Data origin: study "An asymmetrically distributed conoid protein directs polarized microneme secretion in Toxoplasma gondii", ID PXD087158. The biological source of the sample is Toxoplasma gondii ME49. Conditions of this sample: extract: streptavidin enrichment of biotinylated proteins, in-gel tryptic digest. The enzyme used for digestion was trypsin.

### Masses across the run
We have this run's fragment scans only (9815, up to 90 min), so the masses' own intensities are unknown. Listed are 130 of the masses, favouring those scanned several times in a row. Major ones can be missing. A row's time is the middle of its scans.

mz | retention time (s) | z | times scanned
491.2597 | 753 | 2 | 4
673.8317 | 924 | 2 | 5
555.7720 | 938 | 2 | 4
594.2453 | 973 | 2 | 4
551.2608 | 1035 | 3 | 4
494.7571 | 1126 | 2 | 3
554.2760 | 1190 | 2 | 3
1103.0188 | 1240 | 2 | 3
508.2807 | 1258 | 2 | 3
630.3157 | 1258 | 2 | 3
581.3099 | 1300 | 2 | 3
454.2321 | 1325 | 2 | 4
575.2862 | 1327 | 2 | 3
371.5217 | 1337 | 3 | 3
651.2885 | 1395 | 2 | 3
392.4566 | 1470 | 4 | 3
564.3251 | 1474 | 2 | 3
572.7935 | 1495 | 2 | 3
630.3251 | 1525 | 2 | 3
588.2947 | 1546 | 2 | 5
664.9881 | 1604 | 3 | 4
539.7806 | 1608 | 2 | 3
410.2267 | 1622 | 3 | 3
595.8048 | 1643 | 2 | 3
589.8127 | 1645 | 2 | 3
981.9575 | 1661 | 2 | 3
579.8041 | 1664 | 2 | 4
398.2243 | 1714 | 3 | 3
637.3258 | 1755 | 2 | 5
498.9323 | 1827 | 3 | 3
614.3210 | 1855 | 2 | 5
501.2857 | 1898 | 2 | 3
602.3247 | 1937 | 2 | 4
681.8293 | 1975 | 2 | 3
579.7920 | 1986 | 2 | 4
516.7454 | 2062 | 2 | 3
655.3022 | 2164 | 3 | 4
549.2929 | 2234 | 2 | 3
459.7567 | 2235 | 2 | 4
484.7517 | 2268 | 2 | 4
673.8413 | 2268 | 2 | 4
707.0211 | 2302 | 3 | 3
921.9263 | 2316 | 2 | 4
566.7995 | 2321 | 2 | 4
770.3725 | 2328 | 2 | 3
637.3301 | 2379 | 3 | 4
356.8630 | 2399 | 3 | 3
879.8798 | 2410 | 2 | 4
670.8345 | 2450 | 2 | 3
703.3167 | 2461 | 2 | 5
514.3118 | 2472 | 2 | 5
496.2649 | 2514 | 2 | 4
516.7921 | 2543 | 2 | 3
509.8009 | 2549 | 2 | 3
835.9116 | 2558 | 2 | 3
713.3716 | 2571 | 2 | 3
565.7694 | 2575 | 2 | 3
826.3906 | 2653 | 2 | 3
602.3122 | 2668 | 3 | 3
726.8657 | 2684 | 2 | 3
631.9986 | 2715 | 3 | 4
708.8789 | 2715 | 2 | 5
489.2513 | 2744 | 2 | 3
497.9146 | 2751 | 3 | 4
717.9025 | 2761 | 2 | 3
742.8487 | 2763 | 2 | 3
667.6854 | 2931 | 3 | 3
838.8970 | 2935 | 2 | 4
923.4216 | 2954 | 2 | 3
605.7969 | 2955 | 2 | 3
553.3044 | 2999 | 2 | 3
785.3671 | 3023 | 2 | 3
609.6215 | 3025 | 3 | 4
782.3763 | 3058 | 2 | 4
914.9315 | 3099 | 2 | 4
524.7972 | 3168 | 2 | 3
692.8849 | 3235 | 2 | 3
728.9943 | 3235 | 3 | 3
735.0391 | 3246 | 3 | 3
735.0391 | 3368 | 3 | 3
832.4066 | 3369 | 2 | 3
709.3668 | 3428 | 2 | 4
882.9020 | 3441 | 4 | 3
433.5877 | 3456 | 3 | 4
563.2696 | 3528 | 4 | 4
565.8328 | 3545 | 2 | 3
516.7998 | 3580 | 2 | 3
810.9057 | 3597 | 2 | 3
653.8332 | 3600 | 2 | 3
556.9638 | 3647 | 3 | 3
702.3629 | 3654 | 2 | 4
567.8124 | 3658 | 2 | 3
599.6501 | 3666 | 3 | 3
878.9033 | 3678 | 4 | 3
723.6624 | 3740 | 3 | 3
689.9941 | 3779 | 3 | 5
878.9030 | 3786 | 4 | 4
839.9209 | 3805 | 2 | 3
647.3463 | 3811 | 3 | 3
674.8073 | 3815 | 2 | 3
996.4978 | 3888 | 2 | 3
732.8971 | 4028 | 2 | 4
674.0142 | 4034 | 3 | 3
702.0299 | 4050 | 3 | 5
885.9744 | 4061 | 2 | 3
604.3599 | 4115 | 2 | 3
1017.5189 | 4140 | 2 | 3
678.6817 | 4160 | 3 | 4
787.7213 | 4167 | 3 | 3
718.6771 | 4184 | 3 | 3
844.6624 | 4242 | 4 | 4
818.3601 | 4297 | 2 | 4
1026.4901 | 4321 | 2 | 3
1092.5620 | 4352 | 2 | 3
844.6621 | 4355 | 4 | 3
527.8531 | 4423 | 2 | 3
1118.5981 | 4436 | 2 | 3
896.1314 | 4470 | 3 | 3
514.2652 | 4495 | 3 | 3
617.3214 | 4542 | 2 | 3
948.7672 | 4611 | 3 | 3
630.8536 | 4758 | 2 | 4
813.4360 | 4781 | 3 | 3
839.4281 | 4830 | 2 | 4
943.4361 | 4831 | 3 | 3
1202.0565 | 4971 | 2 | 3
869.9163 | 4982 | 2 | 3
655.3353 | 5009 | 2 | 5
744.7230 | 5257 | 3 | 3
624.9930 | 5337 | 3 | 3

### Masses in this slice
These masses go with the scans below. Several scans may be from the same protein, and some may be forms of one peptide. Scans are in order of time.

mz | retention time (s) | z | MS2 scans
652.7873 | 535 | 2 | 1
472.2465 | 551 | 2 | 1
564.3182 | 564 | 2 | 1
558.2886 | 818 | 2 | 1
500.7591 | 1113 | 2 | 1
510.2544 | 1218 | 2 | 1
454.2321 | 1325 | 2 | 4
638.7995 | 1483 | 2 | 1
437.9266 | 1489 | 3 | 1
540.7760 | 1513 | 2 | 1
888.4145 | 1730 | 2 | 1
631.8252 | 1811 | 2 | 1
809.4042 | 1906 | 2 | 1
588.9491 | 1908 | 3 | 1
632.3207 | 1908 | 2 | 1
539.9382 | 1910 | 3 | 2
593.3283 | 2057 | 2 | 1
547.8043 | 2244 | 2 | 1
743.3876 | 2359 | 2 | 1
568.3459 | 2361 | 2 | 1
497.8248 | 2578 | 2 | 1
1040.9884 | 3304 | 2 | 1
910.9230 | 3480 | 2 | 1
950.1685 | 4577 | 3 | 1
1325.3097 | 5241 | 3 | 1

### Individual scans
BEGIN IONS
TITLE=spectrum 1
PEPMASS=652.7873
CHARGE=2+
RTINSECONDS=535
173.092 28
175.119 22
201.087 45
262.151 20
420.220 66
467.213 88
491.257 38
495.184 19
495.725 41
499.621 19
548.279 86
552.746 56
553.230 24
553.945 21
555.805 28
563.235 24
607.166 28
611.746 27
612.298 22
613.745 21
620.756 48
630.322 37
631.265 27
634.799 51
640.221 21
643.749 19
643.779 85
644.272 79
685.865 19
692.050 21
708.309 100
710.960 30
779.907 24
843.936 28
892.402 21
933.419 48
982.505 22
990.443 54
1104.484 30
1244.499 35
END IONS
Fragment annotation:
m/z 175.119: y1
m/z 262.151: y2
m/z 420.220: y4
m/z 491.257: y5
m/z 548.279: y6
m/z 708.309: y7
m/z 933.419: y9
m/z 467.213: y9^2
m/z 990.443: y10
m/z 495.725: y10^2
m/z 1104.484: y11
m/z 552.746: y11^2
m/z 201.087: b2
m/z 173.092: a2
m/z 643.779: parent-H2O^2
m/z 644.272: parent-NH3^2
Suggested sequence: AENGPQC(cam)GAGTSR
ID confidence: 99%

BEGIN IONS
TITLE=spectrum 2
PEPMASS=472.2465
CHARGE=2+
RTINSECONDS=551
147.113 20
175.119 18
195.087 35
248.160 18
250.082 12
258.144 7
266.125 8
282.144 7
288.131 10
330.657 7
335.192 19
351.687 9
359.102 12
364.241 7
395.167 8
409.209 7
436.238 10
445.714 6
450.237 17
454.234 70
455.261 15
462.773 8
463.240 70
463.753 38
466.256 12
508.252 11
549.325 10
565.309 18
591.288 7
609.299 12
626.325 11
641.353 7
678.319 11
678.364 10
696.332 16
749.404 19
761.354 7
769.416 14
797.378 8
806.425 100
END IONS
Fragment annotation:
m/z 147.113: y1
m/z 248.160: y2
m/z 335.192: y3
m/z 436.238: y4
m/z 549.325: y5
m/z 678.364: y6
m/z 749.404: y7
m/z 806.425: y8
m/z 195.087: b2
m/z 266.125: b3
m/z 395.167: b4
m/z 508.252: b5
m/z 609.299: b6
m/z 696.332: b7
m/z 797.378: b8
m/z 591.288: b6-H2O
m/z 678.319: b7-H2O
m/z 463.240: parent-H2O^2
Suggested sequence: HGAELTSTK
ID confidence: 99%

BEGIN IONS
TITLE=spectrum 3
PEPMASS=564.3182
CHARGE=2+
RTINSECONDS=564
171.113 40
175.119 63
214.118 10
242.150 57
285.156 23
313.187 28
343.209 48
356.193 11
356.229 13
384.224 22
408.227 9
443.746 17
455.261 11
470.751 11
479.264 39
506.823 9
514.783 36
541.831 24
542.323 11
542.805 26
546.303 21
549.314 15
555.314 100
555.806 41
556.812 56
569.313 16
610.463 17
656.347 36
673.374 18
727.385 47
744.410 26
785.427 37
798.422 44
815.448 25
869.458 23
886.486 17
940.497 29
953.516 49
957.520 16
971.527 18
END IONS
Fragment annotation:
m/z 175.119: y1
m/z 343.209: y3
m/z 673.374: y6
m/z 744.410: y7
m/z 815.448: y8
m/z 408.227: y8^2
m/z 886.486: y9
m/z 443.746: y9^2
m/z 957.520: y10
m/z 479.264: y10^2
m/z 514.783: y11^2
m/z 171.113: b2
m/z 242.150: b3
m/z 313.187: b4
m/z 384.224: b5
m/z 455.261: b6
m/z 785.427: b9
m/z 953.516: b11
m/z 569.313: y5-NH3
m/z 656.347: y6-NH3
m/z 727.385: y7-NH3
m/z 798.422: y8-NH3
m/z 869.458: y9-NH3
m/z 940.497: y10-NH3
m/z 470.751: y10-NH3^2
m/z 356.229: a5
m/z 555.314: parent-H2O^2
m/z 555.806: parent-NH3^2
m/z 214.118: internal AAA
m/z 285.156: internal AAAA
Suggested sequence: VAAAAASSRPAR
ID confidence: 99%

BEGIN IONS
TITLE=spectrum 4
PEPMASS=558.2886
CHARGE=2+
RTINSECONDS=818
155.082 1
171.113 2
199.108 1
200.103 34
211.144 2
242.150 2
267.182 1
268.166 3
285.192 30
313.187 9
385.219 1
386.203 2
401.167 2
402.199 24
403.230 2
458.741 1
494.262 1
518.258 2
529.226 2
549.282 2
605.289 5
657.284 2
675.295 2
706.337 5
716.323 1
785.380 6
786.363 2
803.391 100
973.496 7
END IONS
Fragment annotation:
m/z 403.230: y3
m/z 518.258: y4
m/z 605.289: y5
m/z 706.337: y6
m/z 803.391: y7
m/z 402.199: y7^2
m/z 458.741: y8^2
m/z 973.496: y9
m/z 200.103: b3
m/z 313.187: b4
m/z 385.219: y3-H2O
m/z 386.203: y3-NH3
m/z 785.380: y7-H2O
m/z 786.363: y7-NH3
m/z 285.192: a4
m/z 549.282: parent-H2O^2
m/z 171.113: internal GL
m/z 199.108: internal PT
m/z 211.144: internal LP
m/z 242.150: internal AGL
m/z 268.166: internal GLP
m/z 401.167: internal PTSD
m/z 529.226: internal PTSDQ
m/z 657.284: internal PTSDQQ
Suggested sequence: AAGLPTSDQQK
ID confidence: 99%

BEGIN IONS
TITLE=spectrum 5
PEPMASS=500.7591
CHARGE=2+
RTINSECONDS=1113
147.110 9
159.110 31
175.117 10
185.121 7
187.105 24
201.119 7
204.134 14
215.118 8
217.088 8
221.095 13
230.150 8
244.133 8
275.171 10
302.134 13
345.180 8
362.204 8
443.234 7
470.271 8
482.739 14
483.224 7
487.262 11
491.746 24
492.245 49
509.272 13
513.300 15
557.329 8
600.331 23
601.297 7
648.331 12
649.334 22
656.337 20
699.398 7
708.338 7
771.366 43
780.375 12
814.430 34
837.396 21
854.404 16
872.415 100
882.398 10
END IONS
Fragment annotation:
m/z 204.134: y2
m/z 275.171: y3
m/z 362.204: y4
m/z 509.272: y5
m/z 656.337: y6
m/z 771.366: y7
m/z 872.415: y8
m/z 230.150: b2
m/z 345.180: b3
m/z 492.245: b4
m/z 854.404: b8
m/z 187.105: y2-NH3
m/z 708.338: b6-H2O
Suggested sequence: KTDFFSAGK
ID confidence: 99%

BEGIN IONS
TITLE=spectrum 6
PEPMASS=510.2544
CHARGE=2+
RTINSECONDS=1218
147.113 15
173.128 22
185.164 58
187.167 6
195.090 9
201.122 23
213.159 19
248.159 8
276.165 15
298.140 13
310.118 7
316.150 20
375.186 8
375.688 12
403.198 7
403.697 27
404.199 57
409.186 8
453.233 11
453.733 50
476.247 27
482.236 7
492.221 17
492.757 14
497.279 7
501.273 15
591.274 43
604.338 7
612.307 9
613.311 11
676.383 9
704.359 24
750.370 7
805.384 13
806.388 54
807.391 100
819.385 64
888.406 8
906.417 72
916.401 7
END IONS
Fragment annotation:
m/z 276.165: y2
m/z 476.247: y4
m/z 591.274: y5
m/z 704.359: y6
m/z 819.385: y7
m/z 906.417: y8
m/z 201.122: b2
m/z 316.150: b3
m/z 888.406: y8-H2O
m/z 298.140: b3-H2O
m/z 173.128: a2
Suggested sequence: LSDLDAETR
ID confidence: 99%

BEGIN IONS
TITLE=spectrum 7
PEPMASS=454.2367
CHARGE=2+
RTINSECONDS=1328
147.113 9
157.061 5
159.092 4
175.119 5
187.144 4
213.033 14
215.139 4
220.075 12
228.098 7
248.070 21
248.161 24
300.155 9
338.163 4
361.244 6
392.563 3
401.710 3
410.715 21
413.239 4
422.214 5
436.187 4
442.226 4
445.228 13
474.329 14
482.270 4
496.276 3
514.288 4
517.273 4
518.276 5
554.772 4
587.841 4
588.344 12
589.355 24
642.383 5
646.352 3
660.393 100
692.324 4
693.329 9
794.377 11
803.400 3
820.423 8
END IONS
Fragment annotation:
m/z 175.119: y1
m/z 589.355: y5
m/z 660.393: y6
m/z 820.423: y7
m/z 410.715: y7^2
m/z 248.070: b2
m/z 642.383: y6-H2O
m/z 803.400: y7-NH3
m/z 401.710: y7-H2O^2
m/z 220.075: a2
m/z 445.228: parent-H2O^2
Suggested sequence: SC(cam)ATLSLR
ID confidence: 40%

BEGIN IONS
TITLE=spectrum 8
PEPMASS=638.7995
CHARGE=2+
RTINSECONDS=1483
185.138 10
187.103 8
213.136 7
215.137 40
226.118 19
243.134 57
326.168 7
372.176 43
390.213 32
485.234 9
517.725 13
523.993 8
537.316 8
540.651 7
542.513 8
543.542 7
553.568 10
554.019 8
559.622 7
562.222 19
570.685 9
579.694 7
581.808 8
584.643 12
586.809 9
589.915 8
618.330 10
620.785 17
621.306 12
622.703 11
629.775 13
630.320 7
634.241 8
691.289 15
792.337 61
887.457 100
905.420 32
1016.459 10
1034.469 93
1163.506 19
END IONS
Fragment annotation:
m/z 691.289: y5
m/z 792.337: y6
m/z 905.420: y7
m/z 1034.469: y8
m/z 1163.506: y9
m/z 243.134: b2
m/z 372.176: b3
m/z 1016.459: y8-H2O
m/z 215.137: a2
Suggested sequence: IEELTEEEER
ID confidence: 99%

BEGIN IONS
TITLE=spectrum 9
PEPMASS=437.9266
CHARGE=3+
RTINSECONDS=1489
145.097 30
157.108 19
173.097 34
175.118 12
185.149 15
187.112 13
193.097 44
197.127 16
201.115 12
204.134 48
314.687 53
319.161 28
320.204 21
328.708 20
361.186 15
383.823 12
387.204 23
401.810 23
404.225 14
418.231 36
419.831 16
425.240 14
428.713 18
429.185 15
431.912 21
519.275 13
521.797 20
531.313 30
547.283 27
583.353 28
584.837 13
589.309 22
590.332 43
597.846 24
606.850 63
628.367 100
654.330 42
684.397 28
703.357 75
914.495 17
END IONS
Fragment annotation:
m/z 204.134: y2
m/z 319.161: y3
m/z 418.231: y4
m/z 531.313: y5
m/z 628.367: y6
m/z 314.687: y6^2
m/z 914.495: y9
m/z 521.797: y10^2
m/z 606.850: y12^2
m/z 583.353: b6
m/z 684.397: b7
m/z 597.846: y12-H2O^2
m/z 425.240: internal PLVD
Suggested sequence: VGLKGQTPLVDGK
ID confidence: 99%

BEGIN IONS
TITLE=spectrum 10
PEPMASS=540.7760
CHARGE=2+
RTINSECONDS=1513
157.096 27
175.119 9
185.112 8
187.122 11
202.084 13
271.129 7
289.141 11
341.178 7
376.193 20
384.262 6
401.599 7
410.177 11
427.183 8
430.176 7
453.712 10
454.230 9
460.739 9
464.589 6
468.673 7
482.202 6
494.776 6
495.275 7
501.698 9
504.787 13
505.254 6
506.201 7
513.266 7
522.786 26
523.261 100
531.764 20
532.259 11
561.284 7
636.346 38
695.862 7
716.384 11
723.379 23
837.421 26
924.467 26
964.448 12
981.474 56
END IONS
Fragment annotation:
m/z 175.119: y1
m/z 376.193: y3
m/z 523.261: y4
m/z 636.346: y5
m/z 723.379: y6
m/z 837.421: y7
m/z 981.474: y9
m/z 157.096: b2
m/z 505.254: y4-H2O
m/z 964.448: y9-NH3
m/z 531.764: parent-H2O^2
m/z 532.259: parent-NH3^2
m/z 202.084: internal SN
Suggested sequence: VGSNSIFSNR
ID confidence: 99%

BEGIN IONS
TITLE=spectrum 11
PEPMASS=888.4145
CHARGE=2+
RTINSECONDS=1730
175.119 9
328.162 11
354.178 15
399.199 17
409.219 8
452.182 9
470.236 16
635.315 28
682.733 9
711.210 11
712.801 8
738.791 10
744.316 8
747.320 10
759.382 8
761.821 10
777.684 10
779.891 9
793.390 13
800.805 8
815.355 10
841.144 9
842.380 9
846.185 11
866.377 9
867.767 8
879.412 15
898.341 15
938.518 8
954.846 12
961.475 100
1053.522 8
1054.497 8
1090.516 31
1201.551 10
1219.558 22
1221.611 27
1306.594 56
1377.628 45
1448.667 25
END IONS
Fragment annotation:
m/z 175.119: y1
m/z 409.219: y3
m/z 635.315: y5
m/z 793.390: y7
m/z 961.475: y9
m/z 1090.516: y10
m/z 1219.558: y11
m/z 1306.594: y12
m/z 1377.628: y13
m/z 1448.667: y14
m/z 328.162: b4
m/z 399.199: b5
m/z 470.236: b6
m/z 815.355: b9
m/z 1201.551: y11-H2O
m/z 879.412: parent-H2O^2
Suggested sequence: AAGQAASEEPAGTPESFR
ID confidence: 99%

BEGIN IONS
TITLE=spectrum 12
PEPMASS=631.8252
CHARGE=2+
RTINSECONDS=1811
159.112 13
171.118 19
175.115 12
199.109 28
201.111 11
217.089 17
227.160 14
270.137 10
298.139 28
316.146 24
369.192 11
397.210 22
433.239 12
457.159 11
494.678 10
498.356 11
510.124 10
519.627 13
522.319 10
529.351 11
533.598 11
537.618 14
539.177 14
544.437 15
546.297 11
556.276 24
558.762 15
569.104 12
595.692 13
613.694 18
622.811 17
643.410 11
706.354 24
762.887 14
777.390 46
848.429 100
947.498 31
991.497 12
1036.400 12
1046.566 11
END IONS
Fragment annotation:
m/z 433.239: y4
m/z 706.354: y6
m/z 777.390: y7
m/z 848.429: y8
m/z 947.498: y9
m/z 1046.566: y10
m/z 316.146: b3
m/z 298.139: b3-H2O
m/z 397.210: b4-H2O
m/z 622.811: parent-H2O^2
Suggested sequence: ESVVAAC(cam)LSAQK
ID confidence: 99%

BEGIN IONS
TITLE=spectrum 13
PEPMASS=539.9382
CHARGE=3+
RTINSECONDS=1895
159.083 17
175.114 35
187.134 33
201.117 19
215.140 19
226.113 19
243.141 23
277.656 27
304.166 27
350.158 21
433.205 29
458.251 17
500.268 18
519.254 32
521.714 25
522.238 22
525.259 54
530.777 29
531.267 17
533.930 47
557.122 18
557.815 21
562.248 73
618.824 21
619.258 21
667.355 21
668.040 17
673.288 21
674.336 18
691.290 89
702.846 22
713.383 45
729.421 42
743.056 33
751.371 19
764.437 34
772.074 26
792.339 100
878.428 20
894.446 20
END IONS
Compared with scan 8, this peptide measures about 341.21 Da heavier. Recurring here: scan 8's y5 and y6. Moved by the same mass: scan 8's b3 to 713.383 (b6 here).
Fragment annotation:
m/z 433.205: y3
m/z 562.248: y4
m/z 691.290: y5
m/z 792.339: y6
m/z 702.846: y11^2
m/z 713.383: b6
m/z 533.930: parent-H2O^3
Suggested sequence: VNKIEELTEEEER
ID confidence: 99%

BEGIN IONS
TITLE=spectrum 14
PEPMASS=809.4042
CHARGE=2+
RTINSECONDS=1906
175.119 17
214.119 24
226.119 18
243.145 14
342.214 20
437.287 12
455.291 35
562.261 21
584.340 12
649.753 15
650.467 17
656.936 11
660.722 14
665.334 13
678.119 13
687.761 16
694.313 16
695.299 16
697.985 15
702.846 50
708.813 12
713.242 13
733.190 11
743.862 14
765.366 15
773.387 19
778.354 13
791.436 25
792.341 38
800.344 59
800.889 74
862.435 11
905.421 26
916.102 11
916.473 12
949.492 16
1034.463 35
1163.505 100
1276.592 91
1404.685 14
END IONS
Relative to scan 8, this peptide measures about 341.21 Da heavier. Recurring here: that scan's y6, y7, y8 and y9. Shifted by that mass: scan 8's b2 to 584.340 (b5 here).
Fragment annotation:
m/z 175.119: y1
m/z 792.341: y6
m/z 905.421: y7
m/z 1034.463: y8
m/z 1163.505: y9
m/z 1276.592: y10
m/z 1404.685: y11
m/z 702.846: y11^2
m/z 214.119: b2
m/z 342.214: b3
m/z 584.340: b5
m/z 437.287: b4-H2O
m/z 800.889: parent-NH3^2
m/z 243.145: internal NK
Suggested sequence: VNKIEELTEEEER
ID confidence: 99%

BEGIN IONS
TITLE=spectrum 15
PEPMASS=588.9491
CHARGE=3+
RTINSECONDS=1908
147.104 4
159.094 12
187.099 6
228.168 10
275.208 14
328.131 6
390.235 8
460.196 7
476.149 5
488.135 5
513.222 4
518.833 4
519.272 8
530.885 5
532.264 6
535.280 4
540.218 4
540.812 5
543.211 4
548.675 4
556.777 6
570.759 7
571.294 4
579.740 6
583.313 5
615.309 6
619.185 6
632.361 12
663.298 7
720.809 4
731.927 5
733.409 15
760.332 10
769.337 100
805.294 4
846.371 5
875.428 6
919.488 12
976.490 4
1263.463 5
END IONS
Fragment annotation:
m/z 275.208: y2
m/z 390.235: y3
m/z 519.272: y4
m/z 632.361: y5
m/z 733.409: y6
m/z 919.488: y7
m/z 663.298: y10^2
m/z 720.809: y11^2
m/z 769.337: y12^2
m/z 228.168: b2
m/z 760.332: y12-H2O^2
m/z 619.185: internal PDDC(cam)M
Suggested sequence: VKPDDC(cam)MWTLEDKK
ID confidence: 99%

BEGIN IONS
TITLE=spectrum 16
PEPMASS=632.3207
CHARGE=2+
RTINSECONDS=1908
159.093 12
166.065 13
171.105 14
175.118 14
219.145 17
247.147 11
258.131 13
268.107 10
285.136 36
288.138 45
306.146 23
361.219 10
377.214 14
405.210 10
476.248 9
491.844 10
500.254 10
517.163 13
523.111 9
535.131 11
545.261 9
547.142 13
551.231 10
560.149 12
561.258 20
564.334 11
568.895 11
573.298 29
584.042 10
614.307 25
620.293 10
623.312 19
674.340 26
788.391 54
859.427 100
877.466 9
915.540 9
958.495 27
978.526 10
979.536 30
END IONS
Fragment annotation:
m/z 175.118: y1
m/z 361.219: y3
m/z 573.298: y5
m/z 674.340: y6
m/z 859.427: y8
m/z 958.495: y9
m/z 306.146: b3
m/z 405.210: b4
m/z 476.248: b5
m/z 788.391: b8
m/z 288.138: b3-H2O
m/z 623.312: parent-H2O^2
Suggested sequence: ASFVANTPDVSR
ID confidence: 99%

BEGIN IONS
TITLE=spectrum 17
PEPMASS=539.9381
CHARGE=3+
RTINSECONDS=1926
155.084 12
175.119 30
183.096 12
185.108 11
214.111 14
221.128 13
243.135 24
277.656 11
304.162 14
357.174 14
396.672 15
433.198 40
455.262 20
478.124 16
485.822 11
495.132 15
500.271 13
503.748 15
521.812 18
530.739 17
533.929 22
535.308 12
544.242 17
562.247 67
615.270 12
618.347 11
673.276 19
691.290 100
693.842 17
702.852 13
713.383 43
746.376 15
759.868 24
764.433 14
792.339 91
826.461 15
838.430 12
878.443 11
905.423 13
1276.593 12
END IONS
Same precursor as scan 13. Shared peaks include that scan's b6, y4, y5, y6 and y11^2.
Fragment annotation:
m/z 175.119: y1
m/z 304.162: y2
m/z 562.247: y4
m/z 691.290: y5
m/z 792.339: y6
m/z 396.672: y6^2
m/z 905.423: y7
m/z 1276.593: y10
m/z 702.852: y11^2
m/z 759.868: y12^2
m/z 713.383: b6
m/z 826.461: b7
m/z 544.242: y4-H2O
m/z 673.276: y5-H2O
m/z 693.842: y11-H2O^2
m/z 533.929: parent-H2O^3
m/z 243.135: internal IE
m/z 500.271: internal KIEE
Suggested sequence: VNKIEELTEEEER
ID confidence: 99%

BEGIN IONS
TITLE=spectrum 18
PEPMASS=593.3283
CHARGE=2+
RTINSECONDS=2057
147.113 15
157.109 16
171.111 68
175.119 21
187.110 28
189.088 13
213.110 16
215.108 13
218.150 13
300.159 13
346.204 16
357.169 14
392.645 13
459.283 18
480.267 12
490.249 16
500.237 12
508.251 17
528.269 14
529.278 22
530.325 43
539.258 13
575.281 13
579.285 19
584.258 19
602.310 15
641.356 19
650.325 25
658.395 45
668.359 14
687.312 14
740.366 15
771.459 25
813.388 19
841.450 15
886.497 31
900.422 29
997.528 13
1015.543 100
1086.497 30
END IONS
Fragment annotation:
m/z 147.113: y1
m/z 218.150: y2
m/z 346.204: y3
m/z 530.325: y5
m/z 658.395: y6
m/z 771.459: y7
m/z 886.497: y8
m/z 1015.543: y9
m/z 171.111: b2
m/z 300.159: b3
m/z 528.269: b5
m/z 641.356: y6-NH3
m/z 997.528: y9-H2O
Suggested sequence: AVEDLQALQAK
ID confidence: 99%
Further peaks fit a co-eluting peptide: VGESYAAFADR [z=2] - y1 175.119, y4 508.251, y5 579.285, y6 650.325, y7 813.388, y8 900.422

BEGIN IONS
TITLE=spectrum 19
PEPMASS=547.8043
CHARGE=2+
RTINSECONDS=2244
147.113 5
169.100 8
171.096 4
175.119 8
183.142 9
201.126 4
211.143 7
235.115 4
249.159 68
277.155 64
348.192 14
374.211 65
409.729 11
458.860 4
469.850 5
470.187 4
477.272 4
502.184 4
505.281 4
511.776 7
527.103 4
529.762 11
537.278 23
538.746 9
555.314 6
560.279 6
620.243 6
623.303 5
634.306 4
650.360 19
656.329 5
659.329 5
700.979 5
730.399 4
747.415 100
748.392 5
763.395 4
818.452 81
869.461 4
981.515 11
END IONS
Fragment annotation:
m/z 175.119: y1
m/z 374.211: y3
m/z 537.278: y4
m/z 650.360: y5
m/z 747.415: y6
m/z 818.452: y7
m/z 409.729: y7^2
m/z 981.515: y8
m/z 277.155: b2
m/z 348.192: b3
m/z 249.159: a2
m/z 211.143: internal PL
Suggested sequence: LYAPLYAQR
ID confidence: 99%

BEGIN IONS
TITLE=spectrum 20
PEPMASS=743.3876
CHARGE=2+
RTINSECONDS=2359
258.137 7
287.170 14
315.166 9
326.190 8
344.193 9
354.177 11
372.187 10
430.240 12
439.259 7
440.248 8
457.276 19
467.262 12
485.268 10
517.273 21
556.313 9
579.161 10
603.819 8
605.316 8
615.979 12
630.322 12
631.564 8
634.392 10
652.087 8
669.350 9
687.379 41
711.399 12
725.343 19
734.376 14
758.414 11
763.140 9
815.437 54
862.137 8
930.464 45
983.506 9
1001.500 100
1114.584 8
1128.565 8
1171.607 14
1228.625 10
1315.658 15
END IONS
Fragment annotation:
m/z 430.240: y4
m/z 517.273: y5
m/z 687.379: y7
m/z 758.414: y8
m/z 815.437: y9
m/z 930.464: y10
m/z 1001.500: y11
m/z 1114.584: y12
m/z 1171.607: y13
m/z 1228.625: y14
m/z 1315.658: y15
m/z 315.166: b4
m/z 372.187: b5
m/z 485.268: b6
m/z 556.313: b7
m/z 354.177: b5-H2O
m/z 467.262: b6-H2O
m/z 287.170: a4
m/z 344.193: a5
m/z 457.276: a6
m/z 734.376: parent-H2O^2
Suggested sequence: GLSGGIADGAGLSGPTR
ID confidence: 99%

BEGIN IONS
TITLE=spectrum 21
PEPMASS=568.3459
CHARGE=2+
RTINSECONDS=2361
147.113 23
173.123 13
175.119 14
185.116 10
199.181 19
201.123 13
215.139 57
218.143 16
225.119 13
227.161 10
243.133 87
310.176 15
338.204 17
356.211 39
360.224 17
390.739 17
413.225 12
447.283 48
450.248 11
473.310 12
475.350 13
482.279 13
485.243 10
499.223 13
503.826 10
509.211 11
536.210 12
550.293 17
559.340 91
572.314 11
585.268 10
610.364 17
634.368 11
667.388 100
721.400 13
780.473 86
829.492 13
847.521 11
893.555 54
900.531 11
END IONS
Fragment annotation:
m/z 147.113: y1
m/z 360.224: y4
m/z 473.310: y5
m/z 610.364: y6
m/z 667.388: y7
m/z 780.473: y8
m/z 390.739: y8^2
m/z 893.555: y9
m/z 447.283: y9^2
m/z 503.826: y10^2
m/z 243.133: b2
m/z 201.123: y2-NH3
m/z 338.204: b3-H2O
m/z 829.492: b8-H2O
m/z 900.531: b9-H2O
m/z 215.139: a2
m/z 559.340: parent-H2O^2
Suggested sequence: ELLLGHLAAAK
ID confidence: 99%

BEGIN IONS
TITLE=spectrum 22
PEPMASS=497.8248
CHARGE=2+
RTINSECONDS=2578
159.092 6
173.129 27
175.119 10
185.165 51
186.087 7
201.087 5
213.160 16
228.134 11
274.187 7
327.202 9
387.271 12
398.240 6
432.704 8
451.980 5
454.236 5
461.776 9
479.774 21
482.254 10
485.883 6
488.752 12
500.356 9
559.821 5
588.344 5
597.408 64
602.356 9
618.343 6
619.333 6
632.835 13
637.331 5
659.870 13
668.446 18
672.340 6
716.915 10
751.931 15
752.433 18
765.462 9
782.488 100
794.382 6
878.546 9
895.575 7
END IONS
Fragment annotation:
m/z 175.119: y1
m/z 274.187: y2
m/z 387.271: y3
m/z 500.356: y4
m/z 597.408: y5
m/z 668.446: y6
m/z 782.488: y7
m/z 895.575: y8
m/z 213.160: b2
m/z 327.202: b3
m/z 398.240: b4
m/z 765.462: y7-NH3
m/z 878.546: y8-NH3
m/z 185.165: a2
m/z 186.087: internal NA
m/z 228.134: internal LN
Suggested sequence: VLNAPIIVR
ID confidence: 99%

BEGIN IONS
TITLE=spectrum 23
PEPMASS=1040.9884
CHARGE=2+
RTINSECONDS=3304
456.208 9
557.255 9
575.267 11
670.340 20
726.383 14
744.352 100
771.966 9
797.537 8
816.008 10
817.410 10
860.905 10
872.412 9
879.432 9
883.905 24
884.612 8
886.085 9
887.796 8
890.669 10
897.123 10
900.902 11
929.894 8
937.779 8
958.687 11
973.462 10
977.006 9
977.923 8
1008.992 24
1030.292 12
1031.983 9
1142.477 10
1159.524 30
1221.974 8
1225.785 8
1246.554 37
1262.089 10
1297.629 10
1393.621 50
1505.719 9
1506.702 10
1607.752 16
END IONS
Fragment annotation:
m/z 744.352: y7
m/z 872.412: y8
m/z 973.462: y9
m/z 1159.524: y11
m/z 1246.554: y12
m/z 1393.621: y13
m/z 1506.702: y14
m/z 1607.752: y15
m/z 575.267: b6
m/z 456.208: b5-H2O
m/z 557.255: b6-H2O
m/z 670.340: b7-H2O
m/z 817.410: b8-H2O
m/z 1031.983: parent-H2O^2
Suggested sequence: DASSLTLFSGETQPGQDEAK
ID confidence: 90%

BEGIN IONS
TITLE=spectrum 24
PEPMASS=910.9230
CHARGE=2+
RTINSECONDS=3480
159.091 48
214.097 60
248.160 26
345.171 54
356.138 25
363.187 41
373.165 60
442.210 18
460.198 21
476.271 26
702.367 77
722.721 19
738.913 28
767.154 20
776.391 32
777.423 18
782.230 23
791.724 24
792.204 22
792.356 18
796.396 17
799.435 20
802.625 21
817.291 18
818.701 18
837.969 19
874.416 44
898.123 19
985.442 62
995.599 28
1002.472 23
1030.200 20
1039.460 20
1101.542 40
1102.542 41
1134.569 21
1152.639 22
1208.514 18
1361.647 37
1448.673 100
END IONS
Fragment annotation:
m/z 248.160: y2
m/z 363.187: y3
m/z 476.271: y4
m/z 702.367: y6
m/z 874.416: y8
m/z 1002.472: y9
m/z 1101.542: y10
m/z 373.165: b2
m/z 460.198: b3
m/z 985.442: b8-H2O
m/z 345.171: a2
m/z 159.091: imm. W
m/z 1102.542: y10 13C
Suggested sequence: WWSC(cam)VVQGDPEIDTK selected as M+1
ID confidence: 99%

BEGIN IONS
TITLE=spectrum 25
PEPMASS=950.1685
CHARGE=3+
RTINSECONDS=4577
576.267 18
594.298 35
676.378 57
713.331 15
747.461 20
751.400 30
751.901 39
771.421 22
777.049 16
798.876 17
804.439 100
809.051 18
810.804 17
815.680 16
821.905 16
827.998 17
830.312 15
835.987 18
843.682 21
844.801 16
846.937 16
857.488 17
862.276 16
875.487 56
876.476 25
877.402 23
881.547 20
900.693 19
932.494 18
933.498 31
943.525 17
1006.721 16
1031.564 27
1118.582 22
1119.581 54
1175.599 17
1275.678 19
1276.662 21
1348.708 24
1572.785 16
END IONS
Fragment annotation:
m/z 676.378: y6
m/z 804.439: y8
m/z 875.487: y9
m/z 1031.564: y11
m/z 1276.662: y14
m/z 594.298: b5
m/z 932.494: b8
m/z 1118.582: b9
m/z 1175.599: b10
m/z 751.400: b13^2
m/z 1119.581: y23-NH3^2
m/z 751.901: b13^2 13C
Suggested sequence: HLQSQPQLWGVNLASASGVAGAPGLFSR
ID confidence: 90%

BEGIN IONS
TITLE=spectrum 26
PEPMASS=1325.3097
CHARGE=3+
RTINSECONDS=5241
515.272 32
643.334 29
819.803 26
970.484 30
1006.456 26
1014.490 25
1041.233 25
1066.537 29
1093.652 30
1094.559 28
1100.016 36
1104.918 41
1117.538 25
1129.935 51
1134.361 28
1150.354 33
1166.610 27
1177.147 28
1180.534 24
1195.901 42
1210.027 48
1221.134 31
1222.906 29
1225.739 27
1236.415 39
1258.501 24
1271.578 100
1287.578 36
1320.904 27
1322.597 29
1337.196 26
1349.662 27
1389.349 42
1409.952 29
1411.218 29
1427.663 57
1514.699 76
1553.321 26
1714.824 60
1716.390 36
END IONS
Fragment annotation: none
Suggested sequence: not identified

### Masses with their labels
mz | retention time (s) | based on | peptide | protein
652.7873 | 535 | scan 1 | AENGPQC(cam)GAGTSR | Uncharacterized protein (S8F1C5)
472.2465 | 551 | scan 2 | HGAELTSTK | Nucleosome assembly protein (Nap) protein (A0A125YU98)
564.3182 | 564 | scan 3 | VAAAAASSRPAR | Nuclear migration protein nudC (A0A125YI33)
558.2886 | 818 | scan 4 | AAGLPTSDQQK | Nuclear migration protein nudC (A0A125YI33)
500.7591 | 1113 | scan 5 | KTDFFSAGK | Nuclear migration protein nudC (A0A125YI33)
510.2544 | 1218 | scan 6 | LSDLDAETR | Nuclear migration protein nudC (A0A125YI33)
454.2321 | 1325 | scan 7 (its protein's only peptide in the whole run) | SC(cam)ATLSLR (only a guess) | CAAX amino terminal protease family protein (A0A7J6JVQ4), if the peptide is right (rests on one peptide)
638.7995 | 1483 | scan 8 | IEELTEEEER | Nuclear migration protein nudC (A0A125YI33)
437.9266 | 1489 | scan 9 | VGLKGQTPLVDGK | Nuclear migration protein nudC (A0A125YI33)
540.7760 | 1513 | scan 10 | VGSNSIFSNR | Uncharacterized protein (S8F1C5)
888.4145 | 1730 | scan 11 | AAGQAASEEPAGTPESFR | Nucleosome assembly protein (Nap) protein (A0A125YU98)
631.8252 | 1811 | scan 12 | ESVVAAC(cam)LSAQK | Uncharacterized protein (S8F1C5)
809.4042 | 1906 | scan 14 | VNKIEELTEEEER | Nuclear migration protein nudC (A0A125YI33)
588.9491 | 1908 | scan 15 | VKPDDC(cam)MWTLEDKK | Nuclear migration protein nudC (A0A125YI33)
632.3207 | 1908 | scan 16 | ASFVANTPDVSR | Uncharacterized protein (S8F1C5)
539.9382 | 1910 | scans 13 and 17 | VNKIEELTEEEER | Nuclear migration protein nudC (A0A125YI33)
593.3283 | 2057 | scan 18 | AVEDLQALQAK | Nucleosome assembly protein (Nap) protein (A0A125YU98)
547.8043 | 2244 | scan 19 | LYAPLYAQR | Nucleosome assembly protein (Nap) protein (A0A125YU98)
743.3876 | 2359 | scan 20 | GLSGGIADGAGLSGPTR | Uncharacterized protein (S8F1C5)
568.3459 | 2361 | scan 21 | ELLLGHLAAAK | Uncharacterized protein (S8F1C5)
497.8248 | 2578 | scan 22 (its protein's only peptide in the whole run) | VLNAPIIVR | DnaJ family Sec63 protein (S8F1F1) (rests on one peptide)
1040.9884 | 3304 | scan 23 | DASSLTLFSGETQPGQDEAK | Uncharacterized protein (S8F1C5)
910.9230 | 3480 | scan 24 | WWSC(cam)VVQGDPEIDTK selected as M+1 | Nuclear migration protein nudC (A0A125YI33)
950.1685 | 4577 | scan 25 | HLQSQPQLWGVNLASASGVAGAPGLFSR | Uncharacterized protein (S8F1C5)
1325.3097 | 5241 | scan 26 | unknown | -

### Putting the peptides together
- Scans 1, 10, 12, 16, 20, 21, 23 and 25: 8 peptides of Uncharacterized protein (TGME49_228150, S8F1C5). These scans cover residues 704-715, 740-749, 857-869, 1257-1284, 1375-1394, 1518-1546 and 1722-1732 of its 2115 residues.
- Scans 2, 11, 18 and 19: 4 peptides of Nucleosome assembly protein (Nap) protein (TGME49_244110, A0A125YU98). These scans cover residues 120-130, 152-160, 229-246 and 275-283 of its 433 residues.
- Scans 3, 4, 5, 6, 8, 9, 13, 14, 15, 17 and 24: 9 peptides of Nuclear migration protein nudC (TGME49_233680, A0A125YI33). These scans cover residues 43-51, 96-120, 213-225, 230-243, 257-271, 280-288 and 302-312 of its 347 residues.